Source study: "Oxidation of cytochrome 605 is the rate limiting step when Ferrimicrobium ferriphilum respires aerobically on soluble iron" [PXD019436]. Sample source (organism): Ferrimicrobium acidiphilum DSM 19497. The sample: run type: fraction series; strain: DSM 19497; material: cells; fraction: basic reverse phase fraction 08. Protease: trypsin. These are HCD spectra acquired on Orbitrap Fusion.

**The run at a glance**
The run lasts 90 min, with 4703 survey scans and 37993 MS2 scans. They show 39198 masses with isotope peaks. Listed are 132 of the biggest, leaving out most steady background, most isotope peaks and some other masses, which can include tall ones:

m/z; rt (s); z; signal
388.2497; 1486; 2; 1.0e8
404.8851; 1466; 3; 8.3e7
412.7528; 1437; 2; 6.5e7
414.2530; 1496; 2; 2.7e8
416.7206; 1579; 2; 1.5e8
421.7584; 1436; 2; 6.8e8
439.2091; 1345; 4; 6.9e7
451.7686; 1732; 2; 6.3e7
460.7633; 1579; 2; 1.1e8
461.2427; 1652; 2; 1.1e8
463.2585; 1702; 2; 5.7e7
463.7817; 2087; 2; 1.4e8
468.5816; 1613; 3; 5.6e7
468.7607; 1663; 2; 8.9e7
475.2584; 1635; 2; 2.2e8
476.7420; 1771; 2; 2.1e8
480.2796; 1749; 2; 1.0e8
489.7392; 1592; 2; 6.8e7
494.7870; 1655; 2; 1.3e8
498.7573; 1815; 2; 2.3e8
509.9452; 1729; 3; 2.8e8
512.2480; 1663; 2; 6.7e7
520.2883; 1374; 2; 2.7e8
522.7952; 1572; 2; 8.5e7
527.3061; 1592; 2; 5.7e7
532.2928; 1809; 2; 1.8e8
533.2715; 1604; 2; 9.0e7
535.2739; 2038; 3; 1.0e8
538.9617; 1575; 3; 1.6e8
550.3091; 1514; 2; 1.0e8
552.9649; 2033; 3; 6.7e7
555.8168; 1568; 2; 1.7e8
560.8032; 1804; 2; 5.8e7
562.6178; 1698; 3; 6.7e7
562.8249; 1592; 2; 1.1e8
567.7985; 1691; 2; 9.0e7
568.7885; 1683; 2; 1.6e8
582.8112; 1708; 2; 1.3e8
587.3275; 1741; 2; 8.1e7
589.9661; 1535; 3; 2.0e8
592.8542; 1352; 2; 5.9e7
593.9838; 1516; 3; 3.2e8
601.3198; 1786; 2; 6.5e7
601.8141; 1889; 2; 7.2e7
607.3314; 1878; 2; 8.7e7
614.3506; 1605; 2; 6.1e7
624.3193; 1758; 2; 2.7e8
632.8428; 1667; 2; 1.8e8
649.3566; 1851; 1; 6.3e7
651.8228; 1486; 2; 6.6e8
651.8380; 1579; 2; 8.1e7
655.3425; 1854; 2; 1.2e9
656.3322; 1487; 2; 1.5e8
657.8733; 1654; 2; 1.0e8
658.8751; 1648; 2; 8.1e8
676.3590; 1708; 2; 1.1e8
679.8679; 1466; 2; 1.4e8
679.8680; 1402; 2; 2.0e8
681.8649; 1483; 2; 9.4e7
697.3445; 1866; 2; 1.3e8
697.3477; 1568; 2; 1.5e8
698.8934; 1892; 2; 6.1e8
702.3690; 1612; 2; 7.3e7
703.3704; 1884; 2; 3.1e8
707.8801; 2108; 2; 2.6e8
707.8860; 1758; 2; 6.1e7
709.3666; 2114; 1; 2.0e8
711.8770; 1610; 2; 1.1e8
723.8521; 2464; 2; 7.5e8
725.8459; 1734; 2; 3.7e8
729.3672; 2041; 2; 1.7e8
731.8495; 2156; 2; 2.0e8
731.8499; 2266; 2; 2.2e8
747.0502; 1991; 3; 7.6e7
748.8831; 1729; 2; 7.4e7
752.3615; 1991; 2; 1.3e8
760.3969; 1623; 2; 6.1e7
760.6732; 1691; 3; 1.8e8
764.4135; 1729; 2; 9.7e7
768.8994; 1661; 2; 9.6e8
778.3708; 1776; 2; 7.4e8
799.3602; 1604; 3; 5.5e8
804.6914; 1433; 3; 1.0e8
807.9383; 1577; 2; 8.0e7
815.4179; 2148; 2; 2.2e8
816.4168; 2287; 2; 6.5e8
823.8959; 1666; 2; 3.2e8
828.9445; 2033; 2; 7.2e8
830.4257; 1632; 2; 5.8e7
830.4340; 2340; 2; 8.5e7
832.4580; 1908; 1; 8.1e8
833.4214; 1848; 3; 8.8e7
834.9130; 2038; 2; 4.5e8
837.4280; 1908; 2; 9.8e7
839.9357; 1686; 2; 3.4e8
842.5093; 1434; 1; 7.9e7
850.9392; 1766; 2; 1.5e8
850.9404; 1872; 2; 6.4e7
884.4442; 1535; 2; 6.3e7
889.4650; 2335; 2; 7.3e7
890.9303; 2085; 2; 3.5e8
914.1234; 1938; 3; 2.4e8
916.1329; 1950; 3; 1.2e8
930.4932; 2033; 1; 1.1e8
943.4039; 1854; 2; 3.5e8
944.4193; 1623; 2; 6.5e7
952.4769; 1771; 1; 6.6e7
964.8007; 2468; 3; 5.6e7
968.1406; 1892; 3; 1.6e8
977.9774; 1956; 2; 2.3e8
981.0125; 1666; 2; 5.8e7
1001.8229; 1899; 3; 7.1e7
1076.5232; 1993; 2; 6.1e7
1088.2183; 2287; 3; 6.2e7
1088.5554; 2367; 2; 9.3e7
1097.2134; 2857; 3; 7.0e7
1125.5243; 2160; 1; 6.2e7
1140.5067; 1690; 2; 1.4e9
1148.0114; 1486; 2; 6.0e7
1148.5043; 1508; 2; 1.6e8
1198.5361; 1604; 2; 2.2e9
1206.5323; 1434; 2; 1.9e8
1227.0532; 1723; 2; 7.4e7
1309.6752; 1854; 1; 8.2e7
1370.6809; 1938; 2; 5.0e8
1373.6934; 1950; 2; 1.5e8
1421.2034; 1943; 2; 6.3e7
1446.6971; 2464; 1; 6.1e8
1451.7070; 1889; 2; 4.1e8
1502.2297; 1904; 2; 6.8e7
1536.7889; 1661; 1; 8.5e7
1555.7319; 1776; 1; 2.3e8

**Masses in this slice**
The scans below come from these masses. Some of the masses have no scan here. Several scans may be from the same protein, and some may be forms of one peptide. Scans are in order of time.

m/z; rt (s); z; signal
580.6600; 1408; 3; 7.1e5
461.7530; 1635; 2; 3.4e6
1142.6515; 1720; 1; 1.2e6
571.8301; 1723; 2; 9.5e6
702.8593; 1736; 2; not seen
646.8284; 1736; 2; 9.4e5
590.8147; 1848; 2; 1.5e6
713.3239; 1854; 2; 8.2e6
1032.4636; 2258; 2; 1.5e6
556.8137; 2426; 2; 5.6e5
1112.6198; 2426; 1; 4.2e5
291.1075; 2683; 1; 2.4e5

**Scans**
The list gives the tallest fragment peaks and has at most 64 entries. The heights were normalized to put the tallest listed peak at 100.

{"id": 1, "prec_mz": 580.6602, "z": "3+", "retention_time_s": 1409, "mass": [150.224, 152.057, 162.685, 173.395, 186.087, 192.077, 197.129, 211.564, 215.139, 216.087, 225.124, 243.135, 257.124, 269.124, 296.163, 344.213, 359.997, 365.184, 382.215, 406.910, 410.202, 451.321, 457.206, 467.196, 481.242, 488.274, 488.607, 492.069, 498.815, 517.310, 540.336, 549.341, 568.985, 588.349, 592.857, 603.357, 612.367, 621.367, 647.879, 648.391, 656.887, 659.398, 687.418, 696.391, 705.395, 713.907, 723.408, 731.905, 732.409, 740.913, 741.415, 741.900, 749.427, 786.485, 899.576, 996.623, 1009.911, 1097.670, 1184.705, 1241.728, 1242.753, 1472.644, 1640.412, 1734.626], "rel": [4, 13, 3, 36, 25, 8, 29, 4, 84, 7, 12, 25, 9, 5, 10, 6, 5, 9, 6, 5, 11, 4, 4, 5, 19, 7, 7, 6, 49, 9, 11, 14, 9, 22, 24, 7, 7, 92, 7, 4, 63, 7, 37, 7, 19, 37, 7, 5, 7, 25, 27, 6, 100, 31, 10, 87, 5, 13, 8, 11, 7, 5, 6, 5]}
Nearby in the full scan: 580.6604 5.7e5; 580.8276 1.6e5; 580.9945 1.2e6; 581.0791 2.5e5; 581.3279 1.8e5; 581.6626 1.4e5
Match: EIANAGSTPLVVAQNKK (99%)
Protein: Potassium-transporting ATPase ATP-binding subunit (kdpB2, A0A0D8FT20)
Annotated peaks:
- int(AN), 186.09
- a2, 215.14
- b2-H2O, 225.12
- b2, 243.14
- int(ANA), 257.12
- b3-H2O, 296.16
- y6(2+), 344.21
- b4-H2O, 410.20
- b5-H2O, 481.24
- y9(2+), 498.82
- y4, 517.31
- y10-H2O(2+), 540.34
- y10(2+), 549.34
- y5, 588.35
- y11(2+), 592.86
- y12-H2O(2+), 612.37
- y12(2+), 621.37
- y13-H2O(2+), 647.88
- y13(2+), 656.89
- y6, 687.42
- y14-NH3(2+), 705.40
- y14(2+), 713.91
- y15-NH3(2+), 740.91
- y15-NH3(2+) 13C, 741.42
- y15(2+), 749.43
- y7, 786.49
- y8, 899.58
- y9, 996.62
- y10, 1097.67
- y11, 1184.71
- y12, 1241.73

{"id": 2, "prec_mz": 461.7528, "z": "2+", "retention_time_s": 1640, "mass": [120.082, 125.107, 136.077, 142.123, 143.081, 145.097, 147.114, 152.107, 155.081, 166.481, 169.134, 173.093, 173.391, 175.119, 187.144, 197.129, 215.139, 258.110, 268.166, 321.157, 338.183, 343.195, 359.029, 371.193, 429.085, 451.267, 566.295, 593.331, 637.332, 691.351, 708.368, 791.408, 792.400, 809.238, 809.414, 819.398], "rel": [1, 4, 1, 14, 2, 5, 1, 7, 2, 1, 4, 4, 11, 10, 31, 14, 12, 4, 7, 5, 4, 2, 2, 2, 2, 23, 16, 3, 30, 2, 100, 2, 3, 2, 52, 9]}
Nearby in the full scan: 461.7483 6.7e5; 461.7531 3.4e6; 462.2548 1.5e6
Match: LTAADLYR (99%)
Protein: Ribulose bisphosphate carboxylase large chain (cbbL, A0A0D8FYF3)
Annotated peaks:
- immonium Y, 136.08
- int(AA), 143.08
- int(TA-CO), 145.10
- int(TA-H2O), 155.08
- int(TA), 173.09
- y1, 175.12
- a2, 187.14
- b2-H2O, 197.13
- b2, 215.14
- int(AAD), 258.11
- b3-H2O, 268.17
- y2-NH3, 321.16
- y2, 338.18
- int(AADL), 371.19
- y3, 451.27
- y4, 566.30
- y5, 637.33
- y6, 708.37
- y7-H2O, 791.41
- y7, 809.41

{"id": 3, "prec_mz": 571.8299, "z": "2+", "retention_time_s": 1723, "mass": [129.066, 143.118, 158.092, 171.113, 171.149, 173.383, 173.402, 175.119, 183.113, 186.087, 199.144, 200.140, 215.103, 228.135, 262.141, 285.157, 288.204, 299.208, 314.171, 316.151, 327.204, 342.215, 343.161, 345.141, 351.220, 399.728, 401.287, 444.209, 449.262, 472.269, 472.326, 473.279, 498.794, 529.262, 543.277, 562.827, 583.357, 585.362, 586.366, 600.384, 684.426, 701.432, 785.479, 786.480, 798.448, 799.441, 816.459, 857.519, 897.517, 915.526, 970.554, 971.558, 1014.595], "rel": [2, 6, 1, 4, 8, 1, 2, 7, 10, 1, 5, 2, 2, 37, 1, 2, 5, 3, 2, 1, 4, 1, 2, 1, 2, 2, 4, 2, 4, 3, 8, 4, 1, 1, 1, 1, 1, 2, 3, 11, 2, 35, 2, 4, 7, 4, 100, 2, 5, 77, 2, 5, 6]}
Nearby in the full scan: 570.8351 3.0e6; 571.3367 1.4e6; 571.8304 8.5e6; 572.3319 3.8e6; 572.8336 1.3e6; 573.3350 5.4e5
Match: GAVVDTQALIR (99%)
Protein: Hydroxypyruvate reductase (FEAC_28300, A0A0D8FQ46)
Annotated peaks:
- b2, 129.07
- y1-NH3, 158.09
- int(VV-CO), 171.15
- y1, 175.12
- int(VV), 199.14
- a3, 200.14
- int(VD), 215.10
- b3, 228.14
- y2, 288.20
- a4, 299.21
- int(VVD), 314.17
- int(VDT), 316.15
- b4, 327.20
- y6-H2O(2+), 342.22
- int(DTQ), 345.14
- y6(2+), 351.22
- y7-H2O(2+), 399.73
- y3, 401.29
- int(VDTQ), 444.21
- y8-H2O(2+), 449.26
- y4, 472.33
- y9-H2O(2+), 498.79
- b6, 543.28
- parent-H2O(2+), 562.83
- y5-NH3, 583.36
- y5, 600.38
- y6, 701.43
- y7-H2O, 798.45
- y7, 816.46
- y8-H2O, 897.52
- y8, 915.53
- y9, 1014.60
Further peaks fit a co-eluting peptide: AVNATVLPLDK, 2+, precursor 570.83. Ions: b2 171.11, y2 262.14, b3 285.16, y5 585.36, y6 684.43, y7 785.48, y9 970.55

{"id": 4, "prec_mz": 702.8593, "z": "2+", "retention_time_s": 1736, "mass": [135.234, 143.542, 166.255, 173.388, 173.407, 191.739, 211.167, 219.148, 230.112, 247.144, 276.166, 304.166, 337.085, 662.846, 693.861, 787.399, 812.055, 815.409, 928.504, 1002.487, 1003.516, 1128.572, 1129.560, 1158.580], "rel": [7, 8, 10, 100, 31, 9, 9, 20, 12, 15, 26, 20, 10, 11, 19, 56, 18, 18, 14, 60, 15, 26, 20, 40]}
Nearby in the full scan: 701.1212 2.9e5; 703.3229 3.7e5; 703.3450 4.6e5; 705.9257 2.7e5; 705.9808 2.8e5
Match: FVGVGGTPSDELAR (90%)
Protein: Potassium-transporting ATPase ATP-binding subunit (kdpB2, A0A0D8FT20)
Annotated peaks:
- a2, 219.15
- b2, 247.14
- b3, 304.17
- parent-H2O(2+), 693.86
- y7, 787.40
- y10, 1002.49
- y12, 1158.58

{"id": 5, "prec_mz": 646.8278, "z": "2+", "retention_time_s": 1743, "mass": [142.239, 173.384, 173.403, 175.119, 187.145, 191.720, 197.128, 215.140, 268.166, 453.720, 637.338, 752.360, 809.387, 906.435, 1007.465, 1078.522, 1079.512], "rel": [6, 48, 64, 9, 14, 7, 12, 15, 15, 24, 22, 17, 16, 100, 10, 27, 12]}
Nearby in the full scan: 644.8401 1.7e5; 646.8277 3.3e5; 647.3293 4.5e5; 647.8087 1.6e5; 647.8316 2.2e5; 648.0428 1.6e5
Match: ITATPGN[Deamidated]SFLDR (98%)
Protein: Potassium-transporting ATPase ATP-binding subunit (kdpB2, A0A0D8FT20)
Annotated peaks:
- y1, 175.12
- a2, 187.15
- b2-H2O, 197.13
- b2, 215.14
- b3-H2O, 268.17
- y8(2+), 453.72
- y5, 637.34
- y6, 752.36
- y7, 809.39
- y8, 906.44
- y10, 1078.52

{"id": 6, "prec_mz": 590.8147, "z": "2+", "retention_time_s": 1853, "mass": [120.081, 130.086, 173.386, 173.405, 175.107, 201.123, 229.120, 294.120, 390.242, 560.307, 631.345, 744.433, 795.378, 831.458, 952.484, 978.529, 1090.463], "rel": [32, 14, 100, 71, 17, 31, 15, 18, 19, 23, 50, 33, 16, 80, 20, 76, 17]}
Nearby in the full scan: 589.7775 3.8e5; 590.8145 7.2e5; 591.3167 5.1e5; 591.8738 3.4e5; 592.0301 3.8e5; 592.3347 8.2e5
Match: TTFSIANDLAK (99%)
Protein: Potassium-transporting ATPase ATP-binding subunit (kdpB2, A0A0D8FT20)
Annotated peaks:
- immonium F, 120.08
- y1-NH3, 130.09
- a2, 175.11
- y2-NH3, 201.12
- int(DL), 229.12
- y5, 560.31
- y6, 631.35
- y7, 744.43
- y8, 831.46
- y9, 978.53

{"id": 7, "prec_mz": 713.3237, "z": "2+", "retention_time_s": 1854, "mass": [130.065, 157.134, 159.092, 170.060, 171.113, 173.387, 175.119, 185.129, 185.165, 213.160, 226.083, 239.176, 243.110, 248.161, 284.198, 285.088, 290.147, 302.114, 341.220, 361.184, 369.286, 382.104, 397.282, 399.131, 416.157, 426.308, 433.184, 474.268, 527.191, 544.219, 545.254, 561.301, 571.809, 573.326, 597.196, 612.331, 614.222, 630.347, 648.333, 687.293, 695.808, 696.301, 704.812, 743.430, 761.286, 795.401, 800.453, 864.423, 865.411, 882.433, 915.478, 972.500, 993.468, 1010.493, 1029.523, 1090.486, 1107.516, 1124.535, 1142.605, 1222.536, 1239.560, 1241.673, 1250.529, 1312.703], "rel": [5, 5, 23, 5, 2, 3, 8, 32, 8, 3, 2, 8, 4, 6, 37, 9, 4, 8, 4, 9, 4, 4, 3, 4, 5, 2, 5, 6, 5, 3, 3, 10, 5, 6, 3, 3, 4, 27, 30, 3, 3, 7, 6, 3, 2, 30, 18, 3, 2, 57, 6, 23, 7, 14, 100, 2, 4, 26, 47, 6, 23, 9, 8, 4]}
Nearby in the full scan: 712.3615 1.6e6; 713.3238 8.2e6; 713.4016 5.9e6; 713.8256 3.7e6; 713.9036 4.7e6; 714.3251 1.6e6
Match: WDNQSFSSLADR (99%)
Protein: Hydroxypyruvate reductase (FEAC_28300, A0A0D8FQ46)
Annotated peaks:
- immonium W, 159.09
- y1, 175.12
- int(NQ), 243.11
- y2, 290.15
- b2, 302.11
- y3, 361.18
- b3-NH3, 399.13
- b3, 416.16
- y4, 474.27
- b4-NH3, 527.19
- b4, 544.22
- y5, 561.30
- b5-NH3, 614.22
- y6, 648.33
- parent-NH3(2+), 704.81
- b6-NH3, 761.29
- y7, 795.40
- y8-H2O, 864.42
- y8-NH3, 865.41
- y8, 882.43
- y9-NH3, 993.47
- y9, 1010.49
- y10-NH3, 1107.52
- y10, 1124.54
- y11-NH3, 1222.54
- y11, 1239.56
Further peaks fit a co-eluting peptide: IAVIGGDGIGPEVTK, 2+, precursor 713.40. Ions: b2 185.13, y2 248.16, b3 284.20, b4 397.28, y5 573.33, y6 630.35, y7 743.43, y8 800.45, y9 915.48, y10 972.50, y11 1029.52, y12 1142.61, y13 1241.67

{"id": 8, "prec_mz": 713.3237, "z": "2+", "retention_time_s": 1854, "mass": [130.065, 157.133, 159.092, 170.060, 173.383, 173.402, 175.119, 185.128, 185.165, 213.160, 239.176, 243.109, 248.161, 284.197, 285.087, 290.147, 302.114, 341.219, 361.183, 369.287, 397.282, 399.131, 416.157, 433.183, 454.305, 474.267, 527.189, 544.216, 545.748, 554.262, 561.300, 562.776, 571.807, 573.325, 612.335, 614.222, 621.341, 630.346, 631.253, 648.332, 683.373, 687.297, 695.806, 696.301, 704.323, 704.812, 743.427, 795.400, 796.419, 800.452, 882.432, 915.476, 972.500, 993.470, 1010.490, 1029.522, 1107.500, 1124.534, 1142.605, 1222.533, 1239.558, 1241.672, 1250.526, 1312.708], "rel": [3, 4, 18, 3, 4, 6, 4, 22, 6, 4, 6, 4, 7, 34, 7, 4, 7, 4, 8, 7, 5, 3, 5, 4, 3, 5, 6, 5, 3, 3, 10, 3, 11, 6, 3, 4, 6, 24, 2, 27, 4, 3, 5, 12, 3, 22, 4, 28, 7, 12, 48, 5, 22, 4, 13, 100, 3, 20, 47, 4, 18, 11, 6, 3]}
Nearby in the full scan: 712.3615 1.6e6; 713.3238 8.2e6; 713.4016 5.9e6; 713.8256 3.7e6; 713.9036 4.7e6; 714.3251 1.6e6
The same precursor as scan 7 and at about the same time. The peaks in common include that scan's y4, y5, y6, y7, y8, y9, y10 and y11.
Match: WDNQSFSSLADR (99%)
Protein: Hydroxypyruvate reductase (FEAC_28300, A0A0D8FQ46)
Annotated peaks:
- immonium W, 159.09
- y1, 175.12
- y2, 290.15
- b2, 302.11
- y3, 361.18
- b3-NH3, 399.13
- b3, 416.16
- y4, 474.27
- b4-NH3, 527.19
- b4, 544.22
- y10-NH3(2+), 554.26
- y5, 561.30
- y10(2+), 562.78
- b5-NH3, 614.22
- b5, 631.25
- y6, 648.33
- parent-H2O(2+), 704.32
- parent-NH3(2+), 704.81
- y7, 795.40
- y8, 882.43
- y9-NH3, 993.47
- y9, 1010.49
- y10-NH3, 1107.50
- y10, 1124.53
- y11-NH3, 1222.53
- y11, 1239.56
Further peaks fit a co-eluting peptide: IAVIGGDGIGPEVTK, 2+, precursor 713.40. Ions: b2 185.13, y2 248.16, b3 284.20, b4 397.28, b5 454.31, y5 573.33, y6 630.35, b8 683.37, y7 743.43, y8 800.45, y9 915.48, y10 972.50, y11 1029.52, y12 1142.61, y13 1241.67, y14 1312.71

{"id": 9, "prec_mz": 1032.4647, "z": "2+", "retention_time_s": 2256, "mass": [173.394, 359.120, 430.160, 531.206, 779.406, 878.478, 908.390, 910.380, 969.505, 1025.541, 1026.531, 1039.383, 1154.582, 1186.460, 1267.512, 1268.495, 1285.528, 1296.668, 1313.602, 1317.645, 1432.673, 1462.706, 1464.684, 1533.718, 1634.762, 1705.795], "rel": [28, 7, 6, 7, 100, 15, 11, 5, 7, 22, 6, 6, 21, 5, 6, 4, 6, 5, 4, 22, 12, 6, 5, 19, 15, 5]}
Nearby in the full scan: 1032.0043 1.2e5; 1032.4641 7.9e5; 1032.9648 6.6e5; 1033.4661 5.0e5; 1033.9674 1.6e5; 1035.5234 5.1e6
Match: DNEATTDYEFVPFSATTR (99%)
Protein: Potassium-transporting ATPase ATP-binding subunit (kdpB2, A0A0D8FT20)
Annotated peaks:
- b3, 359.12
- b4, 430.16
- b5, 531.21
- y7, 779.41
- y8, 878.48
- y9, 1025.54
- b9, 1039.38
- y10, 1154.58
- b10, 1186.46
- b11-H2O, 1267.51
- b11-NH3, 1268.50
- b11, 1285.53
- y11, 1317.65
- y12, 1432.67
- y13, 1533.72
- y14, 1634.76
- y15, 1705.80

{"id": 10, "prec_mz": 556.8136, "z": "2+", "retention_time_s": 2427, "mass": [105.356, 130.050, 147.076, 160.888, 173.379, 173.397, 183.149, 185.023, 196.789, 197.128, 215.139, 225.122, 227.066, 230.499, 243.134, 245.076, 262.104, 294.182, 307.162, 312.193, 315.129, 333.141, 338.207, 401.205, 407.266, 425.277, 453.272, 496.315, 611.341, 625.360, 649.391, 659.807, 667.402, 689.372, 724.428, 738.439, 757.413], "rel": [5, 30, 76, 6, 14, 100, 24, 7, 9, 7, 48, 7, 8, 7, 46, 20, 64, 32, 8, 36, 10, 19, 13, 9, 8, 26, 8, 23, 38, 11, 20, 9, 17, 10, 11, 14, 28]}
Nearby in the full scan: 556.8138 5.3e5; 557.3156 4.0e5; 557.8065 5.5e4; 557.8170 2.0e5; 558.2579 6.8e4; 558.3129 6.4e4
Match: EILPITLADQ (99%)
Protein: Beta-ketoadipyl-CoA thiolase (pcaF2, A0A0D8FSY7)
Annotated peaks:
- y1-NH3, 130.05
- y1, 147.08
- a2, 215.14
- b2-H2O, 225.12
- b2, 243.13
- y2-NH3, 245.08
- y2, 262.10
- int(PIT-H2O), 294.18
- int(PIT), 312.19
- y3-H2O, 315.13
- y3, 333.14
- b3-H2O, 338.21
- int(TLAD), 401.21
- a4, 425.28
- b4, 453.27
- int(PITLA), 496.32
- int(PITLAD), 611.34
- b6-H2O, 649.39
- b6, 667.40
- y7, 757.41

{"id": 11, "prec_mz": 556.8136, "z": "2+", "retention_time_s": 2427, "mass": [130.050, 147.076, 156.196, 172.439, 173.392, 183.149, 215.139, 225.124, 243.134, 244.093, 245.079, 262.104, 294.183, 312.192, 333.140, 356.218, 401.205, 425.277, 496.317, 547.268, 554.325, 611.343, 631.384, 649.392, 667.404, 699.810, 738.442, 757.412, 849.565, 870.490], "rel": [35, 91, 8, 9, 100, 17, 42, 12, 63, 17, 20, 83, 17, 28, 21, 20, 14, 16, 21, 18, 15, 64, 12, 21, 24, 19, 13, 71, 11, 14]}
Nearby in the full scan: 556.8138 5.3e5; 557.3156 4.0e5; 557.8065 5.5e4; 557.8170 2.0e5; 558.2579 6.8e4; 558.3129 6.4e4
Same precursor as scan 10 and at about the same time. Recurring here: scan 10's b2, b6, y1, y2, y3 and y7.
Match: EILPITLADQ (99%)
Protein: Beta-ketoadipyl-CoA thiolase (pcaF2, A0A0D8FSY7)
Annotated peaks:
- y1-NH3, 130.05
- y1, 147.08
- a2, 215.14
- b2-H2O, 225.12
- b2, 243.13
- y2-H2O, 244.09
- y2-NH3, 245.08
- y2, 262.10
- int(PIT-H2O), 294.18
- int(PIT), 312.19
- y3, 333.14
- b3, 356.22
- int(TLAD), 401.21
- int(LPIT), 425.28
- y5, 547.27
- int(PITLAD), 611.34
- b6-H2O, 649.39
- b6, 667.40
- y7, 757.41
- y8, 870.49

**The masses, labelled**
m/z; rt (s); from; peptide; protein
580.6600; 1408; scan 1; EIANAGSTPLVVAQNKK; kdpB2
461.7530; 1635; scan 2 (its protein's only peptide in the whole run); LTAADLYR; cbbL (rests on one peptide)
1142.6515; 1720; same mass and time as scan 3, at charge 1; GAVVDTQALIR; Hydroxypyruvate reductase (A0A0D8FQ46)
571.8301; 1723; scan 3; GAVVDTQALIR; Hydroxypyruvate reductase (A0A0D8FQ46)
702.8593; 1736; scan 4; FVGVGGTPSDELAR; kdpB2
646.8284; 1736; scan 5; ITATPGN[Deamidated]SFLDR; kdpB2
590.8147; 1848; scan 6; TTFSIANDLAK; kdpB2
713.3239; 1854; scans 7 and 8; WDNQSFSSLADR; Hydroxypyruvate reductase (A0A0D8FQ46)
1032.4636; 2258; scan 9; DNEATTDYEFVPFSATTR; kdpB2
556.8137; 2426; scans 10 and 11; EILPITLADQ; pcaF2
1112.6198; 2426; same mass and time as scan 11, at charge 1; EILPITLADQ; pcaF2
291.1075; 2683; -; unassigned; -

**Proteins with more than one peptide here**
- Scans 1, 4, 5, 6 and 9: 5 peptides of Potassium-transporting ATPase ATP-binding subunit (kdpB2, A0A0D8FT20). These scans cover residues 189-200, 320-333, 362-379, 419-435 and 573-583 of its 679 residues.
- Scans 3, 7 and 8: 2 peptides of Hydroxypyruvate reductase (FEAC_28300, A0A0D8FQ46). These scans cover residues 121-132 and 220-230 of its 303 residues.